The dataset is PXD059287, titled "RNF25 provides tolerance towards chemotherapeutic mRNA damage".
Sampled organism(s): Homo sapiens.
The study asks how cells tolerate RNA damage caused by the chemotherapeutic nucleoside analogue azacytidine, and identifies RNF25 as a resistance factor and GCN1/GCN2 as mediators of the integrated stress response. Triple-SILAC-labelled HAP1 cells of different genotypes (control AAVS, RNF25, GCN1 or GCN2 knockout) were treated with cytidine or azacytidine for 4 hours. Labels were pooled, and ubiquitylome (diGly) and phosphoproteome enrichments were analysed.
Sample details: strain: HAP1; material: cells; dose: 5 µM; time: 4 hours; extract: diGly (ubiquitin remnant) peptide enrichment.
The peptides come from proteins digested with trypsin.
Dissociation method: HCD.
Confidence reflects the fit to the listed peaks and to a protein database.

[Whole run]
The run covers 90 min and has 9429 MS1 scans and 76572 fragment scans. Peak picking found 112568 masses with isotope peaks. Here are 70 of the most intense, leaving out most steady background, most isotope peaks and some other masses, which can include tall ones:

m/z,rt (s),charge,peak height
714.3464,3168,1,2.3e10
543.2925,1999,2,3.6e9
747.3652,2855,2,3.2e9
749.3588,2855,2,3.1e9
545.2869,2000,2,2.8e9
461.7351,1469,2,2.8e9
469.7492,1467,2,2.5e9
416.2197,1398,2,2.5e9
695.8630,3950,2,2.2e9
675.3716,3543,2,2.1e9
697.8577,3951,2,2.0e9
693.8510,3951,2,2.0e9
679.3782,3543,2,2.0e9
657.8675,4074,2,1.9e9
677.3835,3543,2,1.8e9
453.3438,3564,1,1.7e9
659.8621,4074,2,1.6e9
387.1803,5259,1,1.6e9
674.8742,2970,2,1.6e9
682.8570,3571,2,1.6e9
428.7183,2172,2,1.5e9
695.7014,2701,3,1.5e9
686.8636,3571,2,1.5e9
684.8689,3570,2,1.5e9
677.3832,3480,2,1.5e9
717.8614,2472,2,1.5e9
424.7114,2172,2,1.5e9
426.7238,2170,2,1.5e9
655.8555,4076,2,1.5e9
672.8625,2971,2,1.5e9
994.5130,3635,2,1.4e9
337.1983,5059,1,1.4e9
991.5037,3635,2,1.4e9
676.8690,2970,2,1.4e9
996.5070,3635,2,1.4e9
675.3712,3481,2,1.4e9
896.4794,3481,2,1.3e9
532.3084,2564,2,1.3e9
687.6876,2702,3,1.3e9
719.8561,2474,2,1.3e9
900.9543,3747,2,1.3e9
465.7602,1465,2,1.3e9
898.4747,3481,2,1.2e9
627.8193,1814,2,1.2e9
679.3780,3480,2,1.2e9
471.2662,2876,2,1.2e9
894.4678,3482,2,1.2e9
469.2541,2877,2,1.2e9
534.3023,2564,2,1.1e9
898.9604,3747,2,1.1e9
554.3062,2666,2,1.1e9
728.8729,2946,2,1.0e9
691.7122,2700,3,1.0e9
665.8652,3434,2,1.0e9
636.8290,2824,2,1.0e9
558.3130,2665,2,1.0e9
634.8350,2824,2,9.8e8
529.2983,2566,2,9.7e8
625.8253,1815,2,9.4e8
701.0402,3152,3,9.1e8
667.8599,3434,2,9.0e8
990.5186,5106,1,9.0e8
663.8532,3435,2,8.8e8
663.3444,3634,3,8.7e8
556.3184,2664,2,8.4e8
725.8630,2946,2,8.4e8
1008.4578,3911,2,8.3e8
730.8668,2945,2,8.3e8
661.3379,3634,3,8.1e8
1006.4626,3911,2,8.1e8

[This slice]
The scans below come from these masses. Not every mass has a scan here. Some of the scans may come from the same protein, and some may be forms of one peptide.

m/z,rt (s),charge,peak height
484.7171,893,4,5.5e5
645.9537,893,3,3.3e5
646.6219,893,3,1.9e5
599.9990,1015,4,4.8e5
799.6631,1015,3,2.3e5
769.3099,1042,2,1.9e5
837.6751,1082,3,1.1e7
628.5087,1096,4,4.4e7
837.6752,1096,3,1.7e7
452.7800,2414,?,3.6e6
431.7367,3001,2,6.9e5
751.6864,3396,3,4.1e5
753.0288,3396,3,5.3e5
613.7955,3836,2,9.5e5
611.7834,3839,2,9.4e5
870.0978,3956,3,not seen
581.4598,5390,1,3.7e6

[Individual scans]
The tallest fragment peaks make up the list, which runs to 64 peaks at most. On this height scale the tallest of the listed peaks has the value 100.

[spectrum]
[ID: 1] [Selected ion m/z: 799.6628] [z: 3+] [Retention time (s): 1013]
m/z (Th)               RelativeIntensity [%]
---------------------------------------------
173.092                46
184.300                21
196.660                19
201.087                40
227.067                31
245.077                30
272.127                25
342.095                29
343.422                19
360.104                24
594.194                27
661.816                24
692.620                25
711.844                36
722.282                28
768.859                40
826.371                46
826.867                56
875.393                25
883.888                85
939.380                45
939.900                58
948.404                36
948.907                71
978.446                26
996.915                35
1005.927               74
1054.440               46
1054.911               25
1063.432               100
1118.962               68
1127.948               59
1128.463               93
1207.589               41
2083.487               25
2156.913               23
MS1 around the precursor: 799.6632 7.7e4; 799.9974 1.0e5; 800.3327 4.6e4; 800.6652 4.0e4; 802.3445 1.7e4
First choice: AAEDDEDDDVDTKKQKTDEDD
Assignment confidence: confident, 99%
Other candidates: none close
Explained peaks:
594.19 → y(5)
722.28 → y(6)
978.45 → y(8)
1207.59 → y(10)
661.82 → y(11)²⁺
768.86 → y(13)²⁺
826.37 → y(14)²⁺
883.89 → y(15)²⁺
948.40 → y(16)²⁺
1005.93 → y(17)²⁺
1063.43 → y(18)²⁺
1127.95 → y(19)²⁺
272.13 → b(3)
360.10 → y(3)-H2O
939.90 → y(16)-NH3²⁺
996.92 → y(17)-H2O²⁺
1054.44 → y(18)-H2O²⁺
1054.91 → y(18)-NH3²⁺
1118.96 → y(19)-H2O²⁺
173.09 → int. AE-CO
201.09 → int. AE
227.07 → int. ED-H2O
245.08 → int. ED
826.87 → y(14)²⁺+i
948.91 → y(16)²⁺+i

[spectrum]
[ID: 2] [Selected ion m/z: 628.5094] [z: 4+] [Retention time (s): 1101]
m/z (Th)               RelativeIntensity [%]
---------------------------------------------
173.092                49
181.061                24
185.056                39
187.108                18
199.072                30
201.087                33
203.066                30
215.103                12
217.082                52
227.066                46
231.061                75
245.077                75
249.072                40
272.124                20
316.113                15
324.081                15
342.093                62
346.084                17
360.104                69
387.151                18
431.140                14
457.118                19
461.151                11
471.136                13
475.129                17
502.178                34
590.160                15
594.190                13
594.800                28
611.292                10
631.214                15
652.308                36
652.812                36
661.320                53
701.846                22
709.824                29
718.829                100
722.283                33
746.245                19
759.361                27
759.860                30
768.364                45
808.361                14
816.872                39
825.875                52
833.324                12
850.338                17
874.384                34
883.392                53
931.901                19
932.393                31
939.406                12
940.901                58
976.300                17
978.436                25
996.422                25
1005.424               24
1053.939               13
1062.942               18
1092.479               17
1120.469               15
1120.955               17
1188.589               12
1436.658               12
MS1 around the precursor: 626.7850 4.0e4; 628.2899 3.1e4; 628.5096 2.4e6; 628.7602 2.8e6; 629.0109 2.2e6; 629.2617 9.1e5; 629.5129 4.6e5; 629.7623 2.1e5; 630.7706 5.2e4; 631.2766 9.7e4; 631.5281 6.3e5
Compared with scan 1, this peptide measures about 114.04 Da heavier. The peaks in common include that scan's b(3), y(5), y(6) and y(8). Shifted by that mass, divided by the ion's charge: that scan's y(11)²⁺ to 718.83, y(13)²⁺ to 825.88, y(14)²⁺ to 883.39, y(15)²⁺ to 940.90, y(16)²⁺ to 1005.42.
First choice: AAEDDEDDDVDTK[GG]KQKTDEDD
Assignment confidence: possible, 55%
Other candidates: AAEDDEDDDVDTKK[GG]QKTDEDD (possible, 40%)
These differ only in where the modification sits.
Explained peaks, taking the likeliest candidate:
249.07 → y(2)
594.19 → y(5)
722.28 → y(6)
850.34 → y(7)
978.44 → y(8)
661.32 → y(10)²⁺
1436.66 → y(11)
718.83 → y(11)²⁺
768.36 → y(12)²⁺
825.88 → y(13)²⁺
883.39 → y(14)²⁺
940.90 → y(15)²⁺
1005.42 → y(16)²⁺
1062.94 → y(17)²⁺
272.12 → b(3)
387.15 → b(4)
502.18 → b(5)
631.21 → b(6)
746.25 → b(7)
976.30 → b(9)
231.06 → y(2)-H2O
360.10 → y(3)-H2O
475.13 → y(4)-H2O
833.32 → y(7)-NH3
652.31 → y(10)-H2O²⁺
709.82 → y(11)-H2O²⁺
759.36 → y(12)-H2O²⁺
759.86 → y(12)-NH3²⁺
816.87 → y(13)-H2O²⁺
874.38 → y(14)-H2O²⁺
931.90 → y(15)-H2O²⁺
932.39 → y(15)-NH3²⁺
996.42 → y(16)-H2O²⁺
1053.94 → y(17)-H2O²⁺
173.09 → int. AE-CO
187.11 → int. DV-CO
199.07 → int. DT-H2O
201.09 → int. AE
215.10 → int. DV
217.08 → int. DT
227.07 → int. ED-H2O
245.08 → int. ED
316.11 → int. AED
431.14 → int. AEDD
461.15 → int. TDED
652.81 → y(10)-H2O²⁺+i

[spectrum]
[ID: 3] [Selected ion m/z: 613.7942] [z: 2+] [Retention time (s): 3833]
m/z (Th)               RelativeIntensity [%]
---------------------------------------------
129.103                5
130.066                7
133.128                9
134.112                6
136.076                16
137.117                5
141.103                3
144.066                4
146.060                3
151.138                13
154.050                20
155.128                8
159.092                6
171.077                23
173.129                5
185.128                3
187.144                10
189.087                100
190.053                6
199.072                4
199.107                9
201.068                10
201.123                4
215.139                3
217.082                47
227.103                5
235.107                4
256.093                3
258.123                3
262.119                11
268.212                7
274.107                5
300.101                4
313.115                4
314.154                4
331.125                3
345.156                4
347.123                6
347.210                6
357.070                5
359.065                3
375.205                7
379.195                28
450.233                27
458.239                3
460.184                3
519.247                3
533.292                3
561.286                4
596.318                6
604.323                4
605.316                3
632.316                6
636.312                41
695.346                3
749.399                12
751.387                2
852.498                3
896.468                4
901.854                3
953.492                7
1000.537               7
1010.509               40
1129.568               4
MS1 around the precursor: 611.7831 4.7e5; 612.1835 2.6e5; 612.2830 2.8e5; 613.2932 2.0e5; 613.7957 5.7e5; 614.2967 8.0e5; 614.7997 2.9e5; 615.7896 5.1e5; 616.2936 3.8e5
First choice: SEGGFIWAC[+125.0477]K[+4.0251]
Assignment confidence: probable, 90%
Other candidates: none close
Explained peaks:
151.14 → y(1)
379.20 → y(2)
450.23 → y(3)
636.31 → y(4)
749.40 → y(5)
375.21 → y(5)²⁺
896.47 → y(6)
953.49 → y(7)
1010.51 → y(8)
217.08 → b(2)
274.11 → b(3)
331.13 → b(4)
133.13 → y(1)-H2O
134.11 → y(1)-NH3
199.07 → b(2)-H2O
256.09 → b(3)-H2O
313.12 → b(4)-H2O
460.18 → b(5)-H2O
189.09 → a(2)
258.12 → int. WA
262.12 → int. GGF
300.10 → int. AC[+125.0477]
159.09 → imm(W)

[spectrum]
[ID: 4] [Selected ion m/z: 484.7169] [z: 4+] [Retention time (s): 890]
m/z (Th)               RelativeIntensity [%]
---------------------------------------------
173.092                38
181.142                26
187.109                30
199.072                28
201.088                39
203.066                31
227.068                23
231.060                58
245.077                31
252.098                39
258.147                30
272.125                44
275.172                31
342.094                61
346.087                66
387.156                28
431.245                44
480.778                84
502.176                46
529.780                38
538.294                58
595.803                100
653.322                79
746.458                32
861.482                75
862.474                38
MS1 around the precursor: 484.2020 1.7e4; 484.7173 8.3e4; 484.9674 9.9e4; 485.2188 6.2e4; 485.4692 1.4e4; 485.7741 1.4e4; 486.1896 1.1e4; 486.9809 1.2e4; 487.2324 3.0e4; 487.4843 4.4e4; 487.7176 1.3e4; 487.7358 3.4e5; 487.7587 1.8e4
Against scan 1, the neutral mass is about 461.13 Da lighter. The peaks in common include scan 1's b(3). Shifted by that mass, divided by the ion's charge: that scan's y(10) to 746.46 (y(5) here), y(11)²⁺ to 431.25 (y(6)²⁺ here), y(13)²⁺ to 538.29 (y(8)²⁺ here), y(14)²⁺ to 595.80 (y(9)²⁺ here), y(15)²⁺ to 653.32 (y(10)²⁺ here).
First choice: AAEDDEDDDVDTK[GG]KQK
Assignment confidence: possible, 55%
Other candidates: AAEDDEDDDVDTKK[GG]QK (possible, 45%)
These differ only in where the modification sits.
Explained peaks, taking the likeliest candidate:
275.17 → y(2)
746.46 → y(5)
861.48 → y(6)
431.25 → y(6)²⁺
480.78 → y(7)²⁺
538.29 → y(8)²⁺
595.80 → y(9)²⁺
653.32 → y(10)²⁺
272.13 → b(3)
387.16 → b(4)
502.18 → b(5)
258.15 → y(2)-NH3
529.78 → y(8)-NH3²⁺
173.09 → int. AE-CO
201.09 → int. AE
203.07 → int. DD-CO
227.07 → int. ED-H2O
231.06 → int. DD
245.08 → int. ED
346.09 → int. DDD

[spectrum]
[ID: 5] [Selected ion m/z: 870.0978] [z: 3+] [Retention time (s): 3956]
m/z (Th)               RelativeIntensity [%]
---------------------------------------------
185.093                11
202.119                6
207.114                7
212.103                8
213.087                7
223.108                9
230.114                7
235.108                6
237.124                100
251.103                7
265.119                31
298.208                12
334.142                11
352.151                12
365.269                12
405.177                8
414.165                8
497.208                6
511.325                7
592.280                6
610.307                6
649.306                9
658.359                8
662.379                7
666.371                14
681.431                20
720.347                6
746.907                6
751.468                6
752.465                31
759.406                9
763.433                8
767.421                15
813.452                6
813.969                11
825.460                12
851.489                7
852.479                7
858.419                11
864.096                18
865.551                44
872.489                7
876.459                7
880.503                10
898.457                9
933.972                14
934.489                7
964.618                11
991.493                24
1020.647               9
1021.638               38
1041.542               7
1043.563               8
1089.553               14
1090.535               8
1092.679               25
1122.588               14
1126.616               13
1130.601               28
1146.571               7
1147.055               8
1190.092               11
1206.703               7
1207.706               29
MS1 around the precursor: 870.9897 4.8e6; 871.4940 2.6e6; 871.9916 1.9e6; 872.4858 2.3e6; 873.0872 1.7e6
First choice: QTSGGPVDASSEYQQELER[Label:13C(6)]ELFK[Label:2H(4)]
Assignment confidence: probable, 90%
Other candidates: none close
Explained peaks:
298.21 → y(2)
746.91 → y(11)²⁺
898.46 → y(14)²⁺
933.97 → y(15)²⁺
991.49 → y(16)²⁺
1089.55 → y(18)²⁺
1146.57 → y(20)²⁺
1190.09 → y(21)²⁺
230.11 → b(2)
212.10 → b(2)-H2O
213.09 → b(2)-NH3
414.17 → b(5)-NH3
202.12 → a(2)
864.10 → prec-H2O³⁺

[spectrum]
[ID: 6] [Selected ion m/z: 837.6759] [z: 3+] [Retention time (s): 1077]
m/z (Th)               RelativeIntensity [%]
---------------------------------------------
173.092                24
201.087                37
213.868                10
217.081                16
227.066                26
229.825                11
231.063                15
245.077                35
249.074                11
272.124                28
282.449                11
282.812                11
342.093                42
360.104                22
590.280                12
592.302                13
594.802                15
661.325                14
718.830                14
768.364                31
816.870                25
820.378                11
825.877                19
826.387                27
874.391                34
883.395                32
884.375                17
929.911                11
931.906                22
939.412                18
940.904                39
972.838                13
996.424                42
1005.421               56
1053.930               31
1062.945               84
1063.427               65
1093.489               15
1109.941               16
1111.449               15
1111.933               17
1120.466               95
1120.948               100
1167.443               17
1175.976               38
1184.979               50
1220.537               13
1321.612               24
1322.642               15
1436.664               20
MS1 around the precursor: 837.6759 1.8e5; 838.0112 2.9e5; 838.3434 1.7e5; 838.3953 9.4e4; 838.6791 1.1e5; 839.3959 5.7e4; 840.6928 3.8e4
First choice: AAEDDEDDDVDTK[GG]KQKTDEDD
Assignment confidence: possible, 40%
Other candidates: AAEDDEDDDVDTKKQK[GG]TDEDD (unlikely, 30%); AAEDDEDDDVDTKK[GG]QKTDEDD (unlikely, 25%)
These differ only in where the modification sits.
Explained peaks, taking the likeliest candidate:
249.07 → y(2)
1321.61 → y(10)
661.33 → y(10)²⁺
1436.66 → y(11)
718.83 → y(11)²⁺
768.36 → y(12)²⁺
825.88 → y(13)²⁺
883.40 → y(14)²⁺
940.90 → y(15)²⁺
1005.42 → y(16)²⁺
1062.95 → y(17)²⁺
1120.47 → y(18)²⁺
1184.98 → y(19)²⁺
272.12 → b(3)
231.06 → y(2)-H2O
360.10 → y(3)-H2O
816.87 → y(13)-H2O²⁺
874.39 → y(14)-H2O²⁺
931.91 → y(15)-H2O²⁺
996.42 → y(16)-H2O²⁺
1053.93 → y(17)-H2O²⁺
1111.45 → y(18)-H2O²⁺
1111.93 → y(18)-NH3²⁺
1175.98 → y(19)-H2O²⁺
173.09 → int. AE-CO
201.09 → int. AE
217.08 → int. DT
227.07 → int. ED-H2O
245.08 → int. ED

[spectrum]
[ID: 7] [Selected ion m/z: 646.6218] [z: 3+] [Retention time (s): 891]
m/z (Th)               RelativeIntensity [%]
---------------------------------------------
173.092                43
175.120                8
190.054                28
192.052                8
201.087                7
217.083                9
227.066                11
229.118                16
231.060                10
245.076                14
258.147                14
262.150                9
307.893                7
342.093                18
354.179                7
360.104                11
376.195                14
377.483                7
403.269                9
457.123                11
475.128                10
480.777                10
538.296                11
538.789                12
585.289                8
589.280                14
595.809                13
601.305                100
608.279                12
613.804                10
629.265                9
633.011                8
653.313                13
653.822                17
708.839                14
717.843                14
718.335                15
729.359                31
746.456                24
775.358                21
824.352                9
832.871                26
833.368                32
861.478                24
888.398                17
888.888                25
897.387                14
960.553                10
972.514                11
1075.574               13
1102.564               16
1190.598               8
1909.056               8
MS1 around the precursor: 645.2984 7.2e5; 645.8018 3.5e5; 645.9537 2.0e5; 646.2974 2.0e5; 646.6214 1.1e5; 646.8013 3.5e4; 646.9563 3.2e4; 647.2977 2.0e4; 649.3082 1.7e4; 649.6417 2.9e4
First choice: AAEDDEDDDVDTK[GG]KQK selected as M+2
Assignment confidence: likely, 80%
Other candidates: AAEDDEDDDVDTKKQK[GG] selected as M+2 (unlikely, 10%); AAEDDEDDDVDTKK[GG]QK selected as M+2 (unlikely, 5%)
These differ only in where the modification sits.
Explained peaks, taking the likeliest candidate:
403.27 → y(3)
746.46 → y(5)
861.48 → y(6)
960.55 → y(7)
480.78 → y(7)²⁺
1075.57 → y(8)
538.30 → y(8)²⁺
1190.60 → y(9)
595.81 → y(9)²⁺
653.31 → y(10)²⁺
717.84 → y(11)²⁺
775.36 → y(12)²⁺
832.87 → y(13)²⁺
897.39 → y(14)²⁺
258.15 → y(2)-NH3
708.84 → y(11)-H2O²⁺
824.35 → y(13)-NH3²⁺
888.40 → y(14)-H2O²⁺
888.89 → y(14)-NH3²⁺
342.09 → int. EDD-H2O
360.10 → int. EDD
833.37 → y(13)²⁺+i

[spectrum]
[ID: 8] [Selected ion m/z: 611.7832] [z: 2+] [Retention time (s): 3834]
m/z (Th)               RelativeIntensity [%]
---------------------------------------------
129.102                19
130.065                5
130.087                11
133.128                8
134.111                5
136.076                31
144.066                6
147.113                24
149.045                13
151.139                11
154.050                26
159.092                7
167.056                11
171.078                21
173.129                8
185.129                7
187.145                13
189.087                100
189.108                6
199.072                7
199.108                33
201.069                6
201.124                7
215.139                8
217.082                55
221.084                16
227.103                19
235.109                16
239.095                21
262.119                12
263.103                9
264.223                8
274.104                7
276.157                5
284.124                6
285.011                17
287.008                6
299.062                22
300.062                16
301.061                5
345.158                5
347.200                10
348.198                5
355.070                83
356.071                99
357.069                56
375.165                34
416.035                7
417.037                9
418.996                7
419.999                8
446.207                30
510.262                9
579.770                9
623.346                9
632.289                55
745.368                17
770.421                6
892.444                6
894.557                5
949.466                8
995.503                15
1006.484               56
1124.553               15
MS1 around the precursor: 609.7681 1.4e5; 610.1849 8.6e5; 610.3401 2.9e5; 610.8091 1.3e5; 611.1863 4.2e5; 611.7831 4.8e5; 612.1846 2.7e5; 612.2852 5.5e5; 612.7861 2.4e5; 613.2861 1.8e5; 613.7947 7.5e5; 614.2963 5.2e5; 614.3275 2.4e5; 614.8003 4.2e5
Compared with scan 3, this peptide measures about 4.02 Da lighter. Shared peaks include that scan's b(2) and b(3). Shifted by that mass: that scan's y(1) to 147.11, y(2) to 375.17, y(3) to 446.21, y(4) to 632.29, y(5) to 745.37.
First choice: SEGGFIWAC[+125.0477]K
Assignment confidence: probable, 90%
Other candidates: none close
Explained peaks:
147.11 → y(1)
375.17 → y(2)
446.21 → y(3)
632.29 → y(4)
745.37 → y(5)
892.44 → y(6)
949.47 → y(7)
1006.48 → y(8)
217.08 → b(2)
274.10 → b(3)
129.10 → y(1)-H2O
130.09 → y(1)-NH3
199.07 → b(2)-H2O
189.09 → a(2)
262.12 → int. GGF
159.09 → imm(W)

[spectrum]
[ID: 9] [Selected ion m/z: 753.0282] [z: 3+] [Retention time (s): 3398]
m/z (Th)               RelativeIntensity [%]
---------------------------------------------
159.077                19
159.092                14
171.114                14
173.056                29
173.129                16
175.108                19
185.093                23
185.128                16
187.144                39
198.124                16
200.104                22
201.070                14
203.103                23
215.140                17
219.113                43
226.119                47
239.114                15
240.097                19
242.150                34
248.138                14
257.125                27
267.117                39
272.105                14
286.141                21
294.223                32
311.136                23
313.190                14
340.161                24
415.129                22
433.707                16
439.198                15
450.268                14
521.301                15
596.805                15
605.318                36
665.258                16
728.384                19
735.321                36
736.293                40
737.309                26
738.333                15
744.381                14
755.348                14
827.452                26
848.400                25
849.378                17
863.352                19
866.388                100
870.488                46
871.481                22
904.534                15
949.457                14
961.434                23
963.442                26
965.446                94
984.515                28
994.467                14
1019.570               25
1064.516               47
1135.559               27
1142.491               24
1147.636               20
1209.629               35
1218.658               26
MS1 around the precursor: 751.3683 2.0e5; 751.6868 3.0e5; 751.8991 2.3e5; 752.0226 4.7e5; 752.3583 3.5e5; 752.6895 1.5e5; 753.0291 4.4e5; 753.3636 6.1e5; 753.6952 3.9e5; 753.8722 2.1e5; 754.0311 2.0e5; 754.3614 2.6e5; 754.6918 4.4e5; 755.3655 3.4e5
First choice: QFYDQALQQAVVDDDANNAK[Label:2H(4)]
Assignment confidence: probable, 90%
Other candidates: none close
Explained peaks:
450.27 → y(4)
521.30 → y(5)
965.45 → y(9)
1064.52 → y(10)
1135.56 → y(11)
439.20 → b(3)
994.47 → b(8)
744.38 → y(14)-NH3²⁺
665.26 → b(5)-NH3
735.32 → b(6)-H2O
736.29 → b(6)-NH3
848.40 → b(7)-H2O
849.38 → b(7)-NH3
248.14 → a(2)
313.19 → int. QAL

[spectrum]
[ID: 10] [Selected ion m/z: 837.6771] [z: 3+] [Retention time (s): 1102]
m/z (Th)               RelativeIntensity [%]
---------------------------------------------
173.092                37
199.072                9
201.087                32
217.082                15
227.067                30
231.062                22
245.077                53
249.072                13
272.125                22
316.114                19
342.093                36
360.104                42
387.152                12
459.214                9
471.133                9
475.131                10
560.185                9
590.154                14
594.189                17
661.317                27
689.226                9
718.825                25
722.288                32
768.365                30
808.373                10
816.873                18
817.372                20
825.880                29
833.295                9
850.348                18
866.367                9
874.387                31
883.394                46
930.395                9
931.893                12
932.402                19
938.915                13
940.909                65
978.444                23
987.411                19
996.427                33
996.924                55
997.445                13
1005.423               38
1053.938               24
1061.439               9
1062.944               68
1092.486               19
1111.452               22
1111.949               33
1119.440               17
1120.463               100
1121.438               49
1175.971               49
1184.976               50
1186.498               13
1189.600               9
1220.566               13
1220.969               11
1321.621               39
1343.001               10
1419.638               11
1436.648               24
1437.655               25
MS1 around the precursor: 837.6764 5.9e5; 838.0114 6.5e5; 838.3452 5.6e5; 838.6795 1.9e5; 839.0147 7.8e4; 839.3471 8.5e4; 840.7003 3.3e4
Against scan 1, the neutral mass is about 114.04 Da heavier. The peaks in common include that scan's b(3), y(5), y(6) and y(8). Moved by the same mass, divided by the ion's charge: scan 1's y(10) to 1321.62, y(11)²⁺ to 718.83, y(13)²⁺ to 825.88, y(14)²⁺ to 883.39, y(15)²⁺ to 940.91.
First choice: AAEDDEDDDVDTK[GG]KQKTDEDD
Assignment confidence: possible, 60%
Other candidates: AAEDDEDDDVDTKK[GG]QKTDEDD (unlikely, 35%)
These differ only in where the modification sits.
Explained peaks, taking the likeliest candidate:
249.07 → y(2)
594.19 → y(5)
722.29 → y(6)
850.35 → y(7)
978.44 → y(8)
1220.57 → y(9)
1321.62 → y(10)
661.32 → y(10)²⁺
1436.65 → y(11)
718.83 → y(11)²⁺
768.37 → y(12)²⁺
825.88 → y(13)²⁺
883.39 → y(14)²⁺
940.91 → y(15)²⁺
1005.42 → y(16)²⁺
1062.94 → y(17)²⁺
1120.46 → y(18)²⁺
1184.98 → y(19)²⁺
272.13 → b(3)
387.15 → b(4)
231.06 → y(2)-H2O
360.10 → y(3)-H2O
475.13 → y(4)-H2O
1419.64 → y(11)-NH3
816.87 → y(13)-H2O²⁺
817.37 → y(13)-NH3²⁺
874.39 → y(14)-H2O²⁺
931.89 → y(15)-H2O²⁺
932.40 → y(15)-NH3²⁺
996.43 → y(16)-H2O²⁺
996.92 → y(16)-NH3²⁺
1053.94 → y(17)-H2O²⁺
1111.45 → y(18)-H2O²⁺
1111.95 → y(18)-NH3²⁺
1175.97 → y(19)-H2O²⁺
173.09 → int. AE-CO
199.07 → int. DT-H2O
201.09 → int. AE
217.08 → int. DT
227.07 → int. ED-H2O
245.08 → int. ED
316.11 → int. AED
1437.66 → y(11)+i

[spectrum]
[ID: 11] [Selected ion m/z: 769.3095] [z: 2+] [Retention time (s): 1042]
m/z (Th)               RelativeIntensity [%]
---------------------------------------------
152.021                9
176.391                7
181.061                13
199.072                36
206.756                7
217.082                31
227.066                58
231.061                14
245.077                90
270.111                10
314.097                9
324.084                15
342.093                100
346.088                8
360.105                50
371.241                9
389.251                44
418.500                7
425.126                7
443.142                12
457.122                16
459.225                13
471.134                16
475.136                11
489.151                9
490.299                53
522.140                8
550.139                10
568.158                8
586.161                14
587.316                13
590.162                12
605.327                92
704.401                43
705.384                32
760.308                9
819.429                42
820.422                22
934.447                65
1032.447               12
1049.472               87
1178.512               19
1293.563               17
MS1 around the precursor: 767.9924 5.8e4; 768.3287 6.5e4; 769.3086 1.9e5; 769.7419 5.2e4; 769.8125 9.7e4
First choice: EDDEDDDVDTKK[GG]
Assignment confidence: likely, 75%
Other candidates: EDDEDDDVDTK[GG]K (unlikely, 25%)
These differ only in where the modification sits.
Explained peaks, taking the likeliest candidate:
389.25 → y(2)
490.30 → y(3)
605.33 → y(4)
704.40 → y(5)
819.43 → y(6)
934.45 → y(7)
1049.47 → y(8)
1178.51 → y(9)
1293.56 → y(10)
245.08 → b(2)
360.11 → b(3)
489.15 → b(4)
371.24 → y(2)-H2O
587.32 → y(4)-H2O
1032.45 → y(8)-NH3
227.07 → b(2)-H2O
342.09 → b(3)-H2O
471.13 → b(4)-H2O
586.16 → b(5)-H2O
217.08 → a(2)
760.31 → prec-H2O²⁺
231.06 → int. DD
346.09 → int. DDD
475.14 → int. DDED

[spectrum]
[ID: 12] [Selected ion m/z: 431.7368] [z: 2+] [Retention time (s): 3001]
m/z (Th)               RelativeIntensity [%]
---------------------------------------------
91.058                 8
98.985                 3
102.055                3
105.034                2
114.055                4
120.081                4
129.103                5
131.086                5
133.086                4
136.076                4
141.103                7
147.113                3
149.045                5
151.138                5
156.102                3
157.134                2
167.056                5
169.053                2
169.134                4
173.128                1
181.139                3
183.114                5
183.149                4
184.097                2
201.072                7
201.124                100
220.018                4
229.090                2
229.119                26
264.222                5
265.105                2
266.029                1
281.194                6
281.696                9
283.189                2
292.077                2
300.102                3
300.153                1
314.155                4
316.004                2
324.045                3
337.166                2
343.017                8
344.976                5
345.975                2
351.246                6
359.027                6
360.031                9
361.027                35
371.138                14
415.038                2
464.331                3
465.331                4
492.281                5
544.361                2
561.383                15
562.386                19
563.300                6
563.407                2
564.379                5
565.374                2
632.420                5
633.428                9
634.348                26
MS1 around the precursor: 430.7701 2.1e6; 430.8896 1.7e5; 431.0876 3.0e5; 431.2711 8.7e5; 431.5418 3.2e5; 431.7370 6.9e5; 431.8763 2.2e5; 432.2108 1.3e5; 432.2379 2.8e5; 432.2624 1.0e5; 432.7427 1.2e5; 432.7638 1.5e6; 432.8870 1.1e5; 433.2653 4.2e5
First choice: DLAAC[+125.0477]IK[+4.0251]
Assignment confidence: possible, 45%
Other candidates: none close
Explained peaks:
151.14 → y(1)
264.22 → y(2)
492.28 → y(3)
634.35 → y(5)
229.12 → b(2)
300.15 → b(3)
201.12 → a(2)
371.14 → int. AAC[+125.0477]

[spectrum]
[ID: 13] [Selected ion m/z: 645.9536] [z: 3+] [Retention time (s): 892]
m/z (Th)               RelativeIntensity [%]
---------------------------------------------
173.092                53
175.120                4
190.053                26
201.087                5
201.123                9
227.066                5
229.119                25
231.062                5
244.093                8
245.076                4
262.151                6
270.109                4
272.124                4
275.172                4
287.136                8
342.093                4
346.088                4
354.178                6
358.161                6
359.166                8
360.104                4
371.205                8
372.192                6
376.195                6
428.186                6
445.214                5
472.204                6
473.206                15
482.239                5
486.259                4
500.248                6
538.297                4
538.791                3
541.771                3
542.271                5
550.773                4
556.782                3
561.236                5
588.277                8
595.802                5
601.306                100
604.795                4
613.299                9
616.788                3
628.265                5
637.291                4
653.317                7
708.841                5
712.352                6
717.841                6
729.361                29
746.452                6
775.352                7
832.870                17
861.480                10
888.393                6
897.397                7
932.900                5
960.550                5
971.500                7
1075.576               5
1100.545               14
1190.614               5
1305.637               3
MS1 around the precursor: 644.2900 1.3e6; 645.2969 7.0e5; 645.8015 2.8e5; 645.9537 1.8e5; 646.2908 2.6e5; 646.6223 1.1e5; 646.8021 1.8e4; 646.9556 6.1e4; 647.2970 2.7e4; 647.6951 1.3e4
First choice: AAEDDEDDDVDTKKQK[GG]
Assignment confidence: possible, 45%
Other candidates: AAEDDEDDDVDTKK[GG]QK (unlikely, 35%); AAEDDEDDDVDTK[GG]KQK (unlikely, 20%)
These differ only in where the modification sits.
Explained peaks, taking the likeliest candidate:
746.45 → y(5)
861.48 → y(6)
960.55 → y(7)
1075.58 → y(8)
538.30 → y(8)²⁺
1190.61 → y(9)
595.80 → y(9)²⁺
1305.64 → y(10)
653.32 → y(10)²⁺
717.84 → y(11)²⁺
775.35 → y(12)²⁺
832.87 → y(13)²⁺
897.40 → y(14)²⁺
932.90 → y(15)²⁺
272.12 → b(3)
371.21 → y(2)-H2O
372.19 → y(2)-NH3
708.84 → y(11)-H2O²⁺
888.39 → y(14)-H2O²⁺

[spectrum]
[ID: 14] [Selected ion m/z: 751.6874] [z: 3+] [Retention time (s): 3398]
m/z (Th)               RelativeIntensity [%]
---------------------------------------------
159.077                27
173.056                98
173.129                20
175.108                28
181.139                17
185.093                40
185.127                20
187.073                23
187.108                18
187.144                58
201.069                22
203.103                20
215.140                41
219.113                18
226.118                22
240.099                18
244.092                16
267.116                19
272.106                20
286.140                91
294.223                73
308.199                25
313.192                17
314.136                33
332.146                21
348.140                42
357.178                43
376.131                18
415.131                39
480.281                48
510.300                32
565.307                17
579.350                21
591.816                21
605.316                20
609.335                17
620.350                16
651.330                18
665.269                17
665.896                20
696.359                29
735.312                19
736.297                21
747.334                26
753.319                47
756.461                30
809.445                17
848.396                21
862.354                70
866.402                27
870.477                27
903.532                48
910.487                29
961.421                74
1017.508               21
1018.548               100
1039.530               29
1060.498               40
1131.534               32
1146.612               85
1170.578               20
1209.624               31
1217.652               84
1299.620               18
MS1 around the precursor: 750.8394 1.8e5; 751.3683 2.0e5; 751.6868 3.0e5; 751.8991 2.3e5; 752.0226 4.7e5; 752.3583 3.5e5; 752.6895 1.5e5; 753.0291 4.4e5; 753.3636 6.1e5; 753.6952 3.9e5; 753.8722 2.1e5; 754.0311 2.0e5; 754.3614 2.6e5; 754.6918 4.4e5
Against scan 9, this peptide measures about 4.02 Da lighter. Shifted by that mass: scan 9's y(9) to 961.42, y(10) to 1060.50, y(11) to 1131.53.
First choice: QFYDQALQQAVVDDDANNAK
Assignment confidence: probable, 90%
Other candidates: none close
Explained peaks:
747.33 → y(7)
862.35 → y(8)
961.42 → y(9)
1060.50 → y(10)
1131.53 → y(11)
753.32 → b(6)
866.40 → b(7)
665.27 → b(5)-NH3
735.31 → b(6)-H2O
736.30 → b(6)-NH3
848.40 → b(7)-H2O

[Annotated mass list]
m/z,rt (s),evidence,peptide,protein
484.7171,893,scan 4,AAEDDEDDDVDTK[GG]KQK (site uncertain),PTMA
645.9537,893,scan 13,AAEDDEDDDVDTKKQK[GG] (site uncertain),PTMA
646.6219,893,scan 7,AAEDDEDDDVDTK[GG]KQK selected as M+2 (site uncertain),PTMA
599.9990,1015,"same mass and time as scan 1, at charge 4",AAEDDEDDDVDTKKQKTDEDD,PTMA
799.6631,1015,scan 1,AAEDDEDDDVDTKKQKTDEDD,PTMA
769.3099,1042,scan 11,EDDEDDDVDTKK[GG] (site uncertain),PTMA
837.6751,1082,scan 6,AAEDDEDDDVDTK[GG]KQKTDEDD (site uncertain),PTMA
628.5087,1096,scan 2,AAEDDEDDDVDTK[GG]KQKTDEDD (site uncertain),PTMA
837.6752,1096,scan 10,AAEDDEDDDVDTK[GG]KQKTDEDD (site uncertain),PTMA
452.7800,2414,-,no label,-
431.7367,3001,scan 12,DLAAC[+125.0477]IK[+4.0251] (only a guess),"IDH1, if the peptide is right"
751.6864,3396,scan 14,QFYDQALQQAVVDDDANNAK,CD81
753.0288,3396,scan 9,QFYDQALQQAVVDDDANNAK[Label:2H(4)],CD81
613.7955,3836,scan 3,SEGGFIWAC[+125.0477]K[+4.0251],IDH1
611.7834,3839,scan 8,SEGGFIWAC[+125.0477]K,IDH1
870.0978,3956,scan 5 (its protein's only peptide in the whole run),QTSGGPVDASSEYQQELER[Label:13C(6)]ELFK[Label:2H(4)],ATP5PF (rests on one peptide)
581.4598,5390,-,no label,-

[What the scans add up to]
- Scans 1, 2, 4, 6, 7, 10, 11 and 13: 3 peptides of Prothymosin alpha (PTMA, P06454). These scans cover residues 91-111 of its 111 residues.